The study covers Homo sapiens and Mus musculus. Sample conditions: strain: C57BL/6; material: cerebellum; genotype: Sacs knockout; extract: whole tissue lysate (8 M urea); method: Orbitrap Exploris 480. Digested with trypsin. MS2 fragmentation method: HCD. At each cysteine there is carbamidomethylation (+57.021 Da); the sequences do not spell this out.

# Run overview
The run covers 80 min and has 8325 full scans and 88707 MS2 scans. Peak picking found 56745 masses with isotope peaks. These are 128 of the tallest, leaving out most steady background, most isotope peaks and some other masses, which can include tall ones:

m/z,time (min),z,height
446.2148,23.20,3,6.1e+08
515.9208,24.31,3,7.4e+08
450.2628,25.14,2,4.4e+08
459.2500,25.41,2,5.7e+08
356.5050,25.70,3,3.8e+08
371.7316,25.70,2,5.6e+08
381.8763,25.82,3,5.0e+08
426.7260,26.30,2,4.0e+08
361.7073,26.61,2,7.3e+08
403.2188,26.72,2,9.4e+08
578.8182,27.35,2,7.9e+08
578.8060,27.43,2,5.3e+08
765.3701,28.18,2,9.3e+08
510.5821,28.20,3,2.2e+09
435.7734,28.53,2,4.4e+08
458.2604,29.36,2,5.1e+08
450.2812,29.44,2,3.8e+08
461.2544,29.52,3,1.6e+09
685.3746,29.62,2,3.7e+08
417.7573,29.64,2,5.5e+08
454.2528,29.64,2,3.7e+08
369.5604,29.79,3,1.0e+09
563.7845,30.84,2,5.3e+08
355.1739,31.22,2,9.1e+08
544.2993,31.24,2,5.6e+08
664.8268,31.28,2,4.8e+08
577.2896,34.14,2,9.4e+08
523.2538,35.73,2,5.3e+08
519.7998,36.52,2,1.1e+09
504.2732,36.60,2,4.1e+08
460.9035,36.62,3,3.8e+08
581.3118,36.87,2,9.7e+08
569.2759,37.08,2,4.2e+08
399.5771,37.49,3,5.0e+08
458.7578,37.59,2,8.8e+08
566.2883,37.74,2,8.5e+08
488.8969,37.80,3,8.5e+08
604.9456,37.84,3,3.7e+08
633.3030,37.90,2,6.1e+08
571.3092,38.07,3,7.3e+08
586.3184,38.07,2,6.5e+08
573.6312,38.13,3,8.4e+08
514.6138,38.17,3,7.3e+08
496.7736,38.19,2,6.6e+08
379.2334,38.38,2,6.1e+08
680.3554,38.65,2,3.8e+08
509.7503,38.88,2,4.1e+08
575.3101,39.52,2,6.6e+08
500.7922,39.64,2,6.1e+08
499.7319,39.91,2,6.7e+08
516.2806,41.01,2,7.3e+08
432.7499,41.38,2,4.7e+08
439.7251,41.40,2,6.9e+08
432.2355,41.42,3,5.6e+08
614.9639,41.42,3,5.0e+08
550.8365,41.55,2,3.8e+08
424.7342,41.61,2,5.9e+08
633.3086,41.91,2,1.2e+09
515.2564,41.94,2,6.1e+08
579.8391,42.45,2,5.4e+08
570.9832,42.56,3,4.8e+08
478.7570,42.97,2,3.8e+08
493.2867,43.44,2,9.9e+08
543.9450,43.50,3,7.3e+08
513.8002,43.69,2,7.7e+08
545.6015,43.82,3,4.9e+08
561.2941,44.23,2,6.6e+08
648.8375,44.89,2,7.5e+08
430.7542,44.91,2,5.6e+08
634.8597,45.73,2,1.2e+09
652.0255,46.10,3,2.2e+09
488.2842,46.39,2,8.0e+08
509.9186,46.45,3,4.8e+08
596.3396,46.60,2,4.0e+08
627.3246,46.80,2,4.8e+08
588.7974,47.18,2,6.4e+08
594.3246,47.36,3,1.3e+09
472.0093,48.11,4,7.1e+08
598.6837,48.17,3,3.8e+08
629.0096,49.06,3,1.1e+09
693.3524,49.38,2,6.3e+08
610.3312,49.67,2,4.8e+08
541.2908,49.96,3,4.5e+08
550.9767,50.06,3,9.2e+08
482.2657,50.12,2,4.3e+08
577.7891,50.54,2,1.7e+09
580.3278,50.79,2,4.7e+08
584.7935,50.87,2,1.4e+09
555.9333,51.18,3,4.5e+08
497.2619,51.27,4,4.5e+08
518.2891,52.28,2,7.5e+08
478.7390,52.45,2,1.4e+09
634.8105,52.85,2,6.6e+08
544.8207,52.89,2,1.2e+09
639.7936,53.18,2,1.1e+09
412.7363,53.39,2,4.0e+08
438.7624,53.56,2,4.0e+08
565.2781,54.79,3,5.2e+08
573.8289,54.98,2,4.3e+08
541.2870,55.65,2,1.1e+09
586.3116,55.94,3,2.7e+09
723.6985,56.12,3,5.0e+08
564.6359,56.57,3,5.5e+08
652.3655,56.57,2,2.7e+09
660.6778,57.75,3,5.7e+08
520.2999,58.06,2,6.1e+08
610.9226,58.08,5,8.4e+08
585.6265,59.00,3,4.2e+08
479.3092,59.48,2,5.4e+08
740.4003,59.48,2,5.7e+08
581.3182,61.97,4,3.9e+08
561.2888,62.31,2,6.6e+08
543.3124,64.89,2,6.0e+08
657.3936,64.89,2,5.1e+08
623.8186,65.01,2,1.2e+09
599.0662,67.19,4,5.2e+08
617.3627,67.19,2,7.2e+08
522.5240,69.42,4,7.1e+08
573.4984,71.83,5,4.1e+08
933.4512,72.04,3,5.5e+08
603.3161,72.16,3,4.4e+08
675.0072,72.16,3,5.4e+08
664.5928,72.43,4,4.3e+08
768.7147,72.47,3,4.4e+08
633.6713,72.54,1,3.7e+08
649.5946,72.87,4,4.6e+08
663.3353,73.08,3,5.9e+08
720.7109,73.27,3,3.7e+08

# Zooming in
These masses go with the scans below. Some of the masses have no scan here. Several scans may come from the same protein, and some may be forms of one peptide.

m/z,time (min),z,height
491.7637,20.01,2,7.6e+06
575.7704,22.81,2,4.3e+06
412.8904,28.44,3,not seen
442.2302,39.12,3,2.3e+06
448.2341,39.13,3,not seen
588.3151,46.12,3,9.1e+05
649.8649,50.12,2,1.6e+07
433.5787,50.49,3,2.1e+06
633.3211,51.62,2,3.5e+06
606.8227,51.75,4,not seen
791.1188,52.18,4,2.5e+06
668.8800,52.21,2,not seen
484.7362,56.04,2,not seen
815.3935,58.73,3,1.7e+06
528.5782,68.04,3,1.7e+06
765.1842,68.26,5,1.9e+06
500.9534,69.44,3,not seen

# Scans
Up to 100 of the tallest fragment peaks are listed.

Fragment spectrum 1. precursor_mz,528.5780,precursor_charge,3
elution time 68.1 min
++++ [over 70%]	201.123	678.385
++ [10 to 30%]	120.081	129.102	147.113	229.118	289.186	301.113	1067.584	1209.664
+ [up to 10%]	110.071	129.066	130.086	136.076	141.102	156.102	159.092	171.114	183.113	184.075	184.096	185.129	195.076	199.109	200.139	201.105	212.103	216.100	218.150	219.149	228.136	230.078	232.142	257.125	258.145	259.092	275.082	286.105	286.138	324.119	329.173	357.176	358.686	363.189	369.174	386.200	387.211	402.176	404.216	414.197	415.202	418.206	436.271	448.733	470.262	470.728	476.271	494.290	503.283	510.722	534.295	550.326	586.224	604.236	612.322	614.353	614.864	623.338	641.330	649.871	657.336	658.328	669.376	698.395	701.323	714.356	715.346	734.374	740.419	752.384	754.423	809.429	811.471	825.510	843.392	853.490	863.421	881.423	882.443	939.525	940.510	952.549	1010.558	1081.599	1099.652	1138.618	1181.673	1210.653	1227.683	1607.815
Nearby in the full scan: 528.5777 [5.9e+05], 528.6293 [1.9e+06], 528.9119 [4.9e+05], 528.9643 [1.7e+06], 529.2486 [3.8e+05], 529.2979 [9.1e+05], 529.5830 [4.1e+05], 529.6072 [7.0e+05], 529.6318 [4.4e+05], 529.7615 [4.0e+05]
Ions assigned:
mz,ion
147.113,y1
363.189,y3
476.271,y4
623.338,y5
752.384,y6
881.423,y7
402.176,b3
604.236,b5
129.102,y1-H2O
130.086,y1-NH3
258.145,y2-H2O
734.374,y6-H2O
863.421,y7-H2O
586.224,b5-H2O
120.081,F immonium
159.092,W immonium
Possible peptides:
  WNTDSVEEFLSEK: firm
Probably mixed in: DLGAQLDRLVVDAAK [z=3] - y2 218.150, b2 229.118, b3 286.138, y3 289.186, b4 357.176, y4 404.216, y5 503.283, b10 1081.599, y10 1099.652

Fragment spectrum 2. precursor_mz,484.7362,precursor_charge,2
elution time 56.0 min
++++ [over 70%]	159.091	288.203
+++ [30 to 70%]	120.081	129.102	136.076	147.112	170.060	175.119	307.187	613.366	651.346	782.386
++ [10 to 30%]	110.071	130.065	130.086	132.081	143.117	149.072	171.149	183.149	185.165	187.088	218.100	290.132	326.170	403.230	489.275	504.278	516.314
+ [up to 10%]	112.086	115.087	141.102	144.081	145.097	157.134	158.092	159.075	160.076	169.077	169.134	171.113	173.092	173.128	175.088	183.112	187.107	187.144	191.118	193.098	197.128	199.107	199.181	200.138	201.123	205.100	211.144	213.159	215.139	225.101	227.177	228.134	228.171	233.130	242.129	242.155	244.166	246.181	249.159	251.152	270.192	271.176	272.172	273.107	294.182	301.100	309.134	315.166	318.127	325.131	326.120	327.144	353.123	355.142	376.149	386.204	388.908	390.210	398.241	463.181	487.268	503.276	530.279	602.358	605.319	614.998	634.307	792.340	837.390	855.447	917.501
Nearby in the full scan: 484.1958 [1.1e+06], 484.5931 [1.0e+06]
Ions assigned:
mz,ion
175.119,y1
288.203,y2
504.278,y4
651.346,y5
782.386,y6
318.127,b2
158.092,y1-NH3
270.192,y2-H2O
271.176,y2-NH3
290.132,a2
112.086,R-NH3 immonium
120.081,F immonium
159.091,W immonium
Possible peptides:
  WMFSEIR: firm
Probably mixed in: IYPYDSLIVTNR [z=3] - y3 390.210, y4 489.275, y5 602.358, y8 917.501

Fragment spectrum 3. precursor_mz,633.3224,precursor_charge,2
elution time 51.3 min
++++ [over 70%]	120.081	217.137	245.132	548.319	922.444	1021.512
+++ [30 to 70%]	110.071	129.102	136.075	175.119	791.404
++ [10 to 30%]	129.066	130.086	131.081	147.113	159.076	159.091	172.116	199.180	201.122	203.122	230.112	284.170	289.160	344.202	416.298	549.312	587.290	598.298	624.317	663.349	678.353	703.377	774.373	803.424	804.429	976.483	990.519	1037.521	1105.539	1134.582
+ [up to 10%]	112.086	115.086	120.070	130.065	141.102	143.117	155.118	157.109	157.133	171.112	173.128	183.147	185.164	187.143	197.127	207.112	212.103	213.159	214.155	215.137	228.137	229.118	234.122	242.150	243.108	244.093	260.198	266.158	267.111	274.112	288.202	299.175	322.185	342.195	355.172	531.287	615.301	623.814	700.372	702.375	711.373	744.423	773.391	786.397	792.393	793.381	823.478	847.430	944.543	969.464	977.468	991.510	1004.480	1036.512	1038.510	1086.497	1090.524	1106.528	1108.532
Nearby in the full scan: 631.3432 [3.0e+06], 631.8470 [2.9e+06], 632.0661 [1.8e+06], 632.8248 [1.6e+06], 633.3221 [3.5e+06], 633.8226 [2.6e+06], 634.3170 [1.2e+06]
Ions assigned:
mz,ion
175.119,y1
548.319,y4
663.349,y5
791.404,y6
922.444,y7
1021.512,y8
245.132,b2
344.202,b3
157.109,y1-H2O
531.287,y4-NH3
773.391,y6-H2O
774.373,y6-NH3
1004.480,y8-NH3
217.137,a2
624.317,precursor-H2O++
185.164,int. LV-CO
213.159,int. LV
244.093,int. QD
112.086,R-NH3 immonium
136.075,Y immonium
Possible peptides:
  MLVMQDPIYR: firm
Probably mixed in: RAPFDLFENR [z=2] - y2 289.160, b5 587.290, y5 678.353, b6 700.372, y6 793.381, b8 976.483, b9 1090.524

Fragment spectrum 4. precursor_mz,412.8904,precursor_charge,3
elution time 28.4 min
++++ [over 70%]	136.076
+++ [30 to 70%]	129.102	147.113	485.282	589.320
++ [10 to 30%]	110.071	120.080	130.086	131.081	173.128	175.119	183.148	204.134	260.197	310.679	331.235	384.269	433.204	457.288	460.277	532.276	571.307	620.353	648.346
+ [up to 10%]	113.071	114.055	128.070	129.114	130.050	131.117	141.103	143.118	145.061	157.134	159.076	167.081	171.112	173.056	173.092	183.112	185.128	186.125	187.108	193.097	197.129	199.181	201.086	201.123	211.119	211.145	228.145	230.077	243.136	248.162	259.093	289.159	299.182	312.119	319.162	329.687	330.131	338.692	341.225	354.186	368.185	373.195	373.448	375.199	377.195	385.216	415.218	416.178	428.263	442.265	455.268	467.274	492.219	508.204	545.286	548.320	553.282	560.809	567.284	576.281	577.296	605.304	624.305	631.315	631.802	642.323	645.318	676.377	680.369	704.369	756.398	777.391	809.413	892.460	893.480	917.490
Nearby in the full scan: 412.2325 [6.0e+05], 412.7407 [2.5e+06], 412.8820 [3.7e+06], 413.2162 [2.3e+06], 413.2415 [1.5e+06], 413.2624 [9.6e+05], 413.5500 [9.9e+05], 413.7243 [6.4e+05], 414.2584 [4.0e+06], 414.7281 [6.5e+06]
Ions assigned:
mz,ion
147.113,y1
260.197,y2
331.235,y3
460.277,y4
589.320,y5
228.145,b2
341.225,b3
428.263,b4
485.282,b5
648.346,b6
777.391,b7
129.102,y1-H2O
130.086,y1-NH3
442.265,y4-H2O
571.307,y5-H2O
368.185,y6-NH3++
211.119,b2-NH3
467.274,b5-H2O
631.315,b6-NH3
457.288,a5
620.353,a6
312.119,int. EEA-H2O
330.131,int. EEA
129.114,R immonium
136.076,Y immonium
Possible peptides:
  ARLSGYEEALK: firm

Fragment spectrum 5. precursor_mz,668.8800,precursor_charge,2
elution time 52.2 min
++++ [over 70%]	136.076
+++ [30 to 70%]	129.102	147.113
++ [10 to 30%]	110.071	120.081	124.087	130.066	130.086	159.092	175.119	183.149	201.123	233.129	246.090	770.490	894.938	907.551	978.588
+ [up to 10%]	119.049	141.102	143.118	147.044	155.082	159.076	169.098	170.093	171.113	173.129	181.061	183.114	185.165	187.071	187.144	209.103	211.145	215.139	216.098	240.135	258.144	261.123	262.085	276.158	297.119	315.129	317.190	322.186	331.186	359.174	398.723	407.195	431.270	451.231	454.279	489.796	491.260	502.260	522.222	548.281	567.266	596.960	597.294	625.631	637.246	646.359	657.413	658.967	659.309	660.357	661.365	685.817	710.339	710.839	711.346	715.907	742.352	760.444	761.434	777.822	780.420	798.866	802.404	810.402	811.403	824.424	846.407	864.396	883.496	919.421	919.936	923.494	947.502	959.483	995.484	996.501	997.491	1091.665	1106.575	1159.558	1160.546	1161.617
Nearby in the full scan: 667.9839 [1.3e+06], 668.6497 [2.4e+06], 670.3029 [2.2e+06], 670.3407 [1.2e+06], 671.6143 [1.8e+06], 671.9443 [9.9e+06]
Ions assigned:
mz,ion
175.119,y1
657.413,y6
770.490,y7
907.551,y8
454.279,y8++
978.588,y9
489.796,y9++
1091.665,y10
246.090,b2
359.174,b3
567.266,b5
660.357,precursor-NH3++
110.071,H immonium
Possible peptides:
  MNIAHLQLALGR: firm

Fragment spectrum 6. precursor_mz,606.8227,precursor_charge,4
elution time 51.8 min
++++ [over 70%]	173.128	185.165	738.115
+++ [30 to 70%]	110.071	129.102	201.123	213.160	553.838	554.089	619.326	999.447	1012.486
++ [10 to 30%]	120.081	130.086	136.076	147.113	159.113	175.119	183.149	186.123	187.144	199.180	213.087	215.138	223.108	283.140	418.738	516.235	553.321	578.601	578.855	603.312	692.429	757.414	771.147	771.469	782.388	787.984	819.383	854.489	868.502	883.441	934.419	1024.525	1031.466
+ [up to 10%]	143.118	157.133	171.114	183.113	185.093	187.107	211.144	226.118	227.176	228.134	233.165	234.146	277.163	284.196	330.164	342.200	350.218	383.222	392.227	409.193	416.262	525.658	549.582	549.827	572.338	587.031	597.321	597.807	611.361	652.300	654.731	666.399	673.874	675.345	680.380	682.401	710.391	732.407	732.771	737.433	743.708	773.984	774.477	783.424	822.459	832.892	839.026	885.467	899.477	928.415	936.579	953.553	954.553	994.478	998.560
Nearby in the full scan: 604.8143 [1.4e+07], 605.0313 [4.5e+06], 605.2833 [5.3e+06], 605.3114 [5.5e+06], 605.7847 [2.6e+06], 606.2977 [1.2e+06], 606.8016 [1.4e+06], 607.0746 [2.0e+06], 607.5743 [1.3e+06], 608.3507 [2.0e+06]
Ions assigned:
mz,ion
147.113,y1
603.312,y6
819.383,y8
934.419,y9
1031.466,y10
516.235,y10++
611.361,b6
682.401,b7
392.227,b8++
854.489,b9
953.553,b10
129.102,y1-H2O
130.086,y1-NH3
201.123,y2-NH3
383.222,b8-H2O++
418.738,b9-H2O++
737.433,b15-NH3++
954.553,b10 M+1
Possible peptides:
  RLVGQGATAVLLDVPDSEGEAQAK: good

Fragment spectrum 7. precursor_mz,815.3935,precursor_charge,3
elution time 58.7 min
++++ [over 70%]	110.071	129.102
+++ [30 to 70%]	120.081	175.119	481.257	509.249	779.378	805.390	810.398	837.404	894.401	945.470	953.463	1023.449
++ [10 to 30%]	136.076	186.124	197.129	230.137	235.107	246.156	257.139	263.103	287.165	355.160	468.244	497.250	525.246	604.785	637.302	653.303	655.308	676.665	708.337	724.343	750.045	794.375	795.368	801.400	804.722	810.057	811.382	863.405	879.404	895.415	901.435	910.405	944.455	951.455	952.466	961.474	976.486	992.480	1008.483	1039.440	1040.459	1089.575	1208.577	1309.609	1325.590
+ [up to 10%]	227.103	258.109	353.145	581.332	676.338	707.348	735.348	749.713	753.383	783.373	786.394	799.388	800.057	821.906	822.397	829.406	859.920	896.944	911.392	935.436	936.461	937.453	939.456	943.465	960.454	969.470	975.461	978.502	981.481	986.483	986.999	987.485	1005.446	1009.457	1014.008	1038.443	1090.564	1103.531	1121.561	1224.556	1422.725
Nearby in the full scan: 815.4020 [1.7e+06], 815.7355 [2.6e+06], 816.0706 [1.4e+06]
Ions assigned: nothing assigned
Possible peptides: no reliable match

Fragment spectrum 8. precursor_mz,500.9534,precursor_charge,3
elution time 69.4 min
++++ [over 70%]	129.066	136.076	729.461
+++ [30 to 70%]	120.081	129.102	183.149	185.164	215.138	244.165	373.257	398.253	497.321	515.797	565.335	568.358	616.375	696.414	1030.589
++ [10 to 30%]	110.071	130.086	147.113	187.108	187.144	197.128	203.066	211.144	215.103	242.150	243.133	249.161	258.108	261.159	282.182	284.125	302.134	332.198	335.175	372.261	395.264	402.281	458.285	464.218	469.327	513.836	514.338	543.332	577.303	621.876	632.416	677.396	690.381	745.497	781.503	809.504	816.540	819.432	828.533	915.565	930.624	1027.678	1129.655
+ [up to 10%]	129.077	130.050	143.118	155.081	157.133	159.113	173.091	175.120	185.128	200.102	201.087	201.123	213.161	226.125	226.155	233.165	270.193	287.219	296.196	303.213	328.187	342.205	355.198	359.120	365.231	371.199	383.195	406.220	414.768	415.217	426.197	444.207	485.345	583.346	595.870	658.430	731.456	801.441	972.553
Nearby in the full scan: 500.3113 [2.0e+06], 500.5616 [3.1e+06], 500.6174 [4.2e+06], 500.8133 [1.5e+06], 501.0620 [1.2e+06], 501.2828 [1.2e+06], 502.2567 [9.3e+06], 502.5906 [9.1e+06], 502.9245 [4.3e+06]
Ions assigned:
mz,ion
175.120,y1
915.565,y7
458.285,y7++
1030.589,y8
515.797,y8++
1129.655,y9
565.335,y9++
621.876,y10++
677.396,y11-H2O++
Possible peptides:
  EEIVDKTRLIER: good

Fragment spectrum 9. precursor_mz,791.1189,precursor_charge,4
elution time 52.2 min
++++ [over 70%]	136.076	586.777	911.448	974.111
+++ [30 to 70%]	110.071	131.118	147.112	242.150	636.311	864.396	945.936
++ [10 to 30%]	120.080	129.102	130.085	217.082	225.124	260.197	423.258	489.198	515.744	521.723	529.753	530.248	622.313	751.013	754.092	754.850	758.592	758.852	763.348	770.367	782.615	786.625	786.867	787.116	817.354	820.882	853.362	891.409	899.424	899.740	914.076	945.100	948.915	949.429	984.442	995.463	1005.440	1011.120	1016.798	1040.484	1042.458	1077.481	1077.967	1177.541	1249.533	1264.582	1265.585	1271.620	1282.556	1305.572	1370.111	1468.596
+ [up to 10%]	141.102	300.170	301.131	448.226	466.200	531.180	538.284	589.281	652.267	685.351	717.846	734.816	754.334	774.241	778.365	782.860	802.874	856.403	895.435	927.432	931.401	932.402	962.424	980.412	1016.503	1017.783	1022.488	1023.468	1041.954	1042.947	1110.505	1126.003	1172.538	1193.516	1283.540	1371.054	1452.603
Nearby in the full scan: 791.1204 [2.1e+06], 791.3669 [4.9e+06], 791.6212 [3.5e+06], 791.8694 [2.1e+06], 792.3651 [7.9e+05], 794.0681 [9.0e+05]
Ions assigned:
mz,ion
147.112,y1
260.197,y2
423.258,y3
538.284,y4
685.351,y5
911.448,y7
1040.484,y8
1177.541,y9
589.281,y9++
1264.582,y10
770.367,y12++
820.882,y13++
864.396,y14++
945.936,y15++
995.463,y16++
899.424,y22+++
945.100,y23+++
974.111,y24+++
1016.798,y25+++
242.150,b2
895.435,b8
448.226,b8++
529.753,b9++
1172.538,b10
586.777,b10++
1271.620,b11
636.311,b11++
717.846,b12++
949.429,b16++
1126.003,b19++
751.013,b19+++
1370.111,b23++
129.102,y1-H2O
130.085,y1-NH3
1022.488,y8-H2O
1023.468,y8-NH3
225.124,b2-NH3
802.874,b14-H2O++
984.442,b17-NH3++
786.625,precursor-H2O++++
786.867,precursor-NH3++++
489.198,int. PEFD
110.071,H immonium
120.080,F immonium
136.076,Y immonium
787.116,precursor-NH3++++ M+1
1265.585,y10 M+1
Possible peptides:
  IQSHSRGEYNVYSTFQSHEPEFDYLK: firm

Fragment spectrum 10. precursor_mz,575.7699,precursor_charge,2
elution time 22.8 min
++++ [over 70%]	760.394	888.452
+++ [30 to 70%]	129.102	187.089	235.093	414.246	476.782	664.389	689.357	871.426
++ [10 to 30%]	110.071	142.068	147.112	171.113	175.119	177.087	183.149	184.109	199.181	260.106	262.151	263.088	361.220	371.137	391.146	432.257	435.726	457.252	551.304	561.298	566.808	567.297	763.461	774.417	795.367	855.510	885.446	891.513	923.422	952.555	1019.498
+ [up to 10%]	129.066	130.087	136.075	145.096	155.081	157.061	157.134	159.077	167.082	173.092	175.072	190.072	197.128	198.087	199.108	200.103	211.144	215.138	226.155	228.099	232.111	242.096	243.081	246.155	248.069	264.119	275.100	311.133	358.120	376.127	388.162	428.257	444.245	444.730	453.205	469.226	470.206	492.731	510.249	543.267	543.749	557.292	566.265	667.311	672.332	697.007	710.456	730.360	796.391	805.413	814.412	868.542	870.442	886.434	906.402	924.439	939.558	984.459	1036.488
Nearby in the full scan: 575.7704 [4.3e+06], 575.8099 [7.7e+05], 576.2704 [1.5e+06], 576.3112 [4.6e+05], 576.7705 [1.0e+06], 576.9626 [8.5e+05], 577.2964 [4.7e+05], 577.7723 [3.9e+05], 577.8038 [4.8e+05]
Ions assigned:
mz,ion
175.119,y1
262.151,y2
361.220,y3
432.257,y4
561.298,y5
689.357,y6
760.394,y7
888.452,y8
444.730,y8++
1019.498,y9
510.249,y9++
263.088,b2
391.146,b3
414.246,y4-H2O
672.332,y6-NH3
870.442,y8-H2O
871.426,y8-NH3
435.726,y8-H2O++
235.093,a2
Possible peptides:
  MMQAQEAVSR: firm

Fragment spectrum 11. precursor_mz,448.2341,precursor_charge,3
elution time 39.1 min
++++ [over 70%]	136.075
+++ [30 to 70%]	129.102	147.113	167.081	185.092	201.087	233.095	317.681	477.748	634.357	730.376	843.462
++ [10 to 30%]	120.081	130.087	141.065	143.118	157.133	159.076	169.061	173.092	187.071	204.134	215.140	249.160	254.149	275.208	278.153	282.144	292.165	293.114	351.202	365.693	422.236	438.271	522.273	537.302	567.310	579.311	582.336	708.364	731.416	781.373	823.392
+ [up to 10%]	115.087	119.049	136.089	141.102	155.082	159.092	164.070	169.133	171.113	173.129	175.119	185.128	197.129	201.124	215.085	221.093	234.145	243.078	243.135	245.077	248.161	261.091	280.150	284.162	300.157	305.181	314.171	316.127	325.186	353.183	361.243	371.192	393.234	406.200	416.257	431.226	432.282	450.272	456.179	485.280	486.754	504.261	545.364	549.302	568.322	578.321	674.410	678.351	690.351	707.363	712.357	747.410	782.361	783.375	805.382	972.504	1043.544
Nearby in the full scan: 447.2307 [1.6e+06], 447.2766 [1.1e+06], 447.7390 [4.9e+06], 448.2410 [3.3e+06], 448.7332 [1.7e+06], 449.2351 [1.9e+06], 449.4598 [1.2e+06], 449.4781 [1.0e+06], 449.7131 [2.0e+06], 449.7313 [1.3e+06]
Ions assigned:
mz,ion
147.113,y1
275.208,y2
438.271,y3
567.310,y4
284.162,y4++
730.376,y5
365.693,y5++
843.462,y6
422.236,y6++
972.504,y7
486.754,y7++
1043.544,y8
522.273,y8++
187.071,b2
300.157,b3
371.192,b4
129.102,y1-H2O
130.087,y1-NH3
549.302,y4-H2O
712.357,y5-H2O
477.748,y7-H2O++
169.061,b2-H2O
282.144,b3-H2O
353.183,b4-H2O
159.076,a2
314.171,int. LAE
406.200,int. ELY
456.179,int. YEY
136.075,Y immonium
Possible peptides:
  EGLAELYEYKK: firm

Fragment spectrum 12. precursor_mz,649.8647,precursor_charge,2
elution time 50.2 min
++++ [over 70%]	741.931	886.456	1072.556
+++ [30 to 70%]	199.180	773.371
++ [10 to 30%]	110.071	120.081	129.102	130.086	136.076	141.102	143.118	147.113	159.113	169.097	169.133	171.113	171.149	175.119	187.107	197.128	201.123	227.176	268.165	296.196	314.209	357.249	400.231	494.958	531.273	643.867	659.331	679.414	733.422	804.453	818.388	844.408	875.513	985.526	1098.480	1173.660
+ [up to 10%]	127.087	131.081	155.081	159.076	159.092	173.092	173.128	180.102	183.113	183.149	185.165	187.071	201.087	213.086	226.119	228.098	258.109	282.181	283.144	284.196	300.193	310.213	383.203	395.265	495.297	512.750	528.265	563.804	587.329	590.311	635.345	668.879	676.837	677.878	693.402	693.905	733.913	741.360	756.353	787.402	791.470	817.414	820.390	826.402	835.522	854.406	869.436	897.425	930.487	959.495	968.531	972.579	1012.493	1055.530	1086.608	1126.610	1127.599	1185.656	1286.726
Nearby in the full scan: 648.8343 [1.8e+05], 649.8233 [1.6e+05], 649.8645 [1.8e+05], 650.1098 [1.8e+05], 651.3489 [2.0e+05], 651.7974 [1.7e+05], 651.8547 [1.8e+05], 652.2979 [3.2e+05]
Ions assigned:
mz,ion
175.119,y1
400.231,y3
531.273,y4
659.331,y5
773.371,y6
886.456,y7
985.526,y8
1072.556,y9
1185.656,y10
227.176,b2
314.209,b3
383.203,y3-NH3
756.353,y6-NH3
869.436,y7-NH3
1055.530,y9-NH3
528.265,y9-NH3++
296.196,b3-H2O
395.265,b4-H2O
199.180,a2
282.181,int. LSV-H2O
300.193,int. LSV
Possible peptides:
  LLSVLNQMPQR: firm

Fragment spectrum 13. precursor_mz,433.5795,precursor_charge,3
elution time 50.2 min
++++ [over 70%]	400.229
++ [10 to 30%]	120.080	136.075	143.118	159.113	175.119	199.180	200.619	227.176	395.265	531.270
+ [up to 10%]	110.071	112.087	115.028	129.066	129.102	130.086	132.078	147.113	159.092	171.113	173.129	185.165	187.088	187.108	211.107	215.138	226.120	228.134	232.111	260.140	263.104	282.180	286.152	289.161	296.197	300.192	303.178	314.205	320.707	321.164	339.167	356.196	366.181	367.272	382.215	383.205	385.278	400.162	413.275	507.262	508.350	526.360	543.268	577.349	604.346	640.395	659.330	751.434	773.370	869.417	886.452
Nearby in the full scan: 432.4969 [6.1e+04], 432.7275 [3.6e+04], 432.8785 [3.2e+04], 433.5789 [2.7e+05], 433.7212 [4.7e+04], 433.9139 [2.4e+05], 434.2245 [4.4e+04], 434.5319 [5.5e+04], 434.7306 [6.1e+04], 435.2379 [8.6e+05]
The same neutral mass as scan 12, at another charge and at about the same time. Recurring here: scan 12's b2, b3, y1, y3, y4, y5, y6 and y7.
Ions assigned:
mz,ion
175.119,y1
303.178,y2
400.229,y3
200.619,y3++
531.270,y4
659.330,y5
773.370,y6
886.452,y7
227.176,b2
314.205,b3
413.275,b4
526.360,b5
640.395,b6
286.152,y2-NH3
383.205,y3-NH3
869.417,y7-NH3
296.197,b3-H2O
395.265,b4-H2O
508.350,b5-H2O
751.434,b7-NH3
199.180,a2
385.278,a4
159.113,int. SV-CO
187.108,int. SV
226.120,int. PQ
228.134,int. LN
282.180,int. LSV-H2O
300.192,int. LSV
112.087,R-NH3 immonium
Possible peptides:
  LLSVLNQMPQR: firm

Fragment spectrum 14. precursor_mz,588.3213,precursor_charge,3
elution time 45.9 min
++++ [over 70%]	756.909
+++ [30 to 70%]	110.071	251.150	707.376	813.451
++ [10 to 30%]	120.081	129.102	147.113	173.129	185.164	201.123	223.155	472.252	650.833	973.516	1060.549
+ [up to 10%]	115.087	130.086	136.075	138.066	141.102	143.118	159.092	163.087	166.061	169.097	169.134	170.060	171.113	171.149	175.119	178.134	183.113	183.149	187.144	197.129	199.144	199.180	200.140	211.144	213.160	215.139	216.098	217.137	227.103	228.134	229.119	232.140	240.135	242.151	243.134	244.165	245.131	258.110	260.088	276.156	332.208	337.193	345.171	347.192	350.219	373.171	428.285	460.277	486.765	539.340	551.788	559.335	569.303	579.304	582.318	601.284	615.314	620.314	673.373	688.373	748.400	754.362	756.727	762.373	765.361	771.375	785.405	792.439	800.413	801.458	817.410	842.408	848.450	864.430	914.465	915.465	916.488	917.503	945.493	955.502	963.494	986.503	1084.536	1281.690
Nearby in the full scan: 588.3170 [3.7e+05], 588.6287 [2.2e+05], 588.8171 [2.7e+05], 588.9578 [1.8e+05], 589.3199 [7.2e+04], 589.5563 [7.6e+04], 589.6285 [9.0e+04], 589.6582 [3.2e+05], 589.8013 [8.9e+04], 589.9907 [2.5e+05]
Ions assigned:
mz,ion
175.119,y1
232.140,y2
673.373,y6
337.193,y6++
486.765,y9++
615.314,y11++
650.833,y12++
707.376,y13++
756.909,y14++
813.451,y15++
251.150,b2
350.219,b3
771.375,y7-NH3
842.408,y8-NH3
955.502,y9-NH3
1084.536,y10-NH3
748.400,y14-NH3++
332.208,b3-H2O
223.155,a2
582.318,precursor-H2O+++
185.164,int. LV-CO
213.160,int. LV
215.139,int. EL-CO
243.134,int. EL
258.110,int. QE
110.071,H immonium
Possible peptides:
  HLVIAQELADRVGEGR: firm
Probably mixed in: ISGDLEVLAEK [z=2] - y1 147.113, b2 201.123, y2 276.156, y3 347.192, b4 373.171, y4 460.277, y9 973.516, y10 1060.549

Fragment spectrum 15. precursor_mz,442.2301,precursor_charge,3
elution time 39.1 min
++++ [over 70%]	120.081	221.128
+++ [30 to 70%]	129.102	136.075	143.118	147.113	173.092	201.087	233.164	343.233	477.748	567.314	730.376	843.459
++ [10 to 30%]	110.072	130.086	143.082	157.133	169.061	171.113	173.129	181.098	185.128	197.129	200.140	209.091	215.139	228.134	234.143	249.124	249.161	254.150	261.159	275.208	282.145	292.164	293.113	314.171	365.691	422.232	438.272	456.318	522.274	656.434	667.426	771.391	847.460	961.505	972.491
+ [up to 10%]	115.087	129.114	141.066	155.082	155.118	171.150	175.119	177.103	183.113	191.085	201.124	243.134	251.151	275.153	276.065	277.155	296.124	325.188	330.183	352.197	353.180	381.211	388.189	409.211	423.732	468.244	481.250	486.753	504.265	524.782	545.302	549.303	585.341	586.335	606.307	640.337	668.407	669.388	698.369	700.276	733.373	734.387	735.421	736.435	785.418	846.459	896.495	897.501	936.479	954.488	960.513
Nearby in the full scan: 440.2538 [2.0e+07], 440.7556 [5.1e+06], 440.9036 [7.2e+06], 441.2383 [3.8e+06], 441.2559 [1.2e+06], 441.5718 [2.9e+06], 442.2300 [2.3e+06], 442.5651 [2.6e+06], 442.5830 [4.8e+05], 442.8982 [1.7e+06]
Relative to scan 11, the neutral mass is about 18.01 Da lighter. The peaks in common include scan 11's y4, y5, y5++, y6, y6++, y7, y7++ and y8++. Moved by the same mass: scan 11's b2 to 169.061, b3 to 282.145, b4 to 353.180.
Ions assigned:
mz,ion
147.113,y1
275.208,y2
438.272,y3
567.314,y4
730.376,y5
365.691,y5++
843.459,y6
422.232,y6++
972.491,y7
486.753,y7++
522.274,y8++
169.061,b2
282.145,b3
353.180,b4
129.102,y1-H2O
130.086,y1-NH3
549.303,y4-H2O
275.153,y4-H2O++
954.488,y7-H2O
477.748,y7-H2O++
141.066,a2
254.150,a3
325.188,a4
314.171,int. LAE
136.075,Y immonium
Possible peptides:
  (-18.01)-EGLAELYEYKK: fair

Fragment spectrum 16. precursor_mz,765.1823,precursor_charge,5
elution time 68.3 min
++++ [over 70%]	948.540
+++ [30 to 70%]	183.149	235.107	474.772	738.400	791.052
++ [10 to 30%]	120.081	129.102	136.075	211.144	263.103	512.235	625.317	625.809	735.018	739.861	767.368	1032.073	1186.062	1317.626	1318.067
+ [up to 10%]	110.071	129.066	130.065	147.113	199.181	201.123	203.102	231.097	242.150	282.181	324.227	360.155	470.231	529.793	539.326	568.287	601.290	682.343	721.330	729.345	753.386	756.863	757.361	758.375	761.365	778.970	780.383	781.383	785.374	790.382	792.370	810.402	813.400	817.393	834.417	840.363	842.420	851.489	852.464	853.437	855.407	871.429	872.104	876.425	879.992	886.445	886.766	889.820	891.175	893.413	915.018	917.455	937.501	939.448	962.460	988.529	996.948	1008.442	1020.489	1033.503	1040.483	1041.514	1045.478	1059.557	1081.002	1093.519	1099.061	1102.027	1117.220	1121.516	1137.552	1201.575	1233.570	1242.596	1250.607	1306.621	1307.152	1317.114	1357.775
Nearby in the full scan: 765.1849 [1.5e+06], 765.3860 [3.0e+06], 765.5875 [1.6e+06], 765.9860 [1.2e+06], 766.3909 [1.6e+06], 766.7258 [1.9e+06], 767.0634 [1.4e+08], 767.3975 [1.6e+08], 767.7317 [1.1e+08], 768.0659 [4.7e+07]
Ions assigned:
mz,ion
147.113,y1
512.235,y4
625.317,y5
738.400,y6
851.489,y7
948.540,y8
474.772,y8++
1357.775,y12
1099.061,y20++
1117.220,y31+++
263.103,b2
360.155,b3
601.290,b11++
756.863,b14++
813.400,b15++
1317.114,b25++
129.102,y1-H2O
529.793,y9-H2O++
235.107,a2
183.149,int. PI-CO
201.123,int. IS
211.144,int. PI
242.150,int. LQ
282.181,int. PIA
324.227,int. PLL
110.071,H immonium
120.081,F immonium
136.075,Y immonium
757.361,b14++ M+1
1317.626,b25++ M+1
Possible peptides:
  DFPIANGDRQSPVDIDTATAQHDPALQPLLISYDK: good

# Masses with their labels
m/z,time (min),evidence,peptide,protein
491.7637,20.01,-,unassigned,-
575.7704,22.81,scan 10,MMQAQEAVSR,Apba2 (or a close relative)
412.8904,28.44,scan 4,ARLSGYEEALK,Ckap5
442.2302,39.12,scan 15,(-18.01)-EGLAELYEYKK (uncertain),"Ckap5, if the peptide is right"
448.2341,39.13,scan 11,EGLAELYEYKK,Ckap5
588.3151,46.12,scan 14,HLVIAQELADRVGEGR,Gpsm1
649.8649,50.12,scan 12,LLSVLNQMPQR,Nbea
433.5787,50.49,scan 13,LLSVLNQMPQR,Nbea
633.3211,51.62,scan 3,MLVMQDPIYR,Nos1ap
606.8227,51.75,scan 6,RLVGQGATAVLLDVPDSEGEAQAK,Hsd17b10
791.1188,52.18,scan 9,IQSHSRGEYNVYSTFQSHEPEFDYLK,Ppp2r2a
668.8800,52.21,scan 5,MNIAHLQLALGR,Gpsm1
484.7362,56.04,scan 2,WMFSEIR,Nbea
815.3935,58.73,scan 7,unassigned,-
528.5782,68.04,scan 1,WNTDSVEEFLSEK,Selenof
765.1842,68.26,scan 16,DFPIANGDRQSPVDIDTATAQHDPALQPLLISYDK,Ca2
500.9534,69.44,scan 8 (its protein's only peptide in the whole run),EEIVDKTRLIER,PPL (rests on one peptide)

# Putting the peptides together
- Scans 2, 12 and 13: 2 peptides of Neurobeachin (Nbea, Q9EPN1). These scans cover residues 206-216 and 2197-2203 of its 2936 residues.
- Scans 4 and 11: 2 peptides of Cytoskeleton-associated protein 5 (Ckap5, A2AGT5). These scans cover residues 23-33 and 1848-1858 of its 2032 residues. Scan 15 may belong here too.
- Scans 5 and 14: 2 peptides of G-protein-signaling modulator 1 (Gpsm1, Q6IR34). These scans cover residues 312-327 and 370-381 of its 673 residues.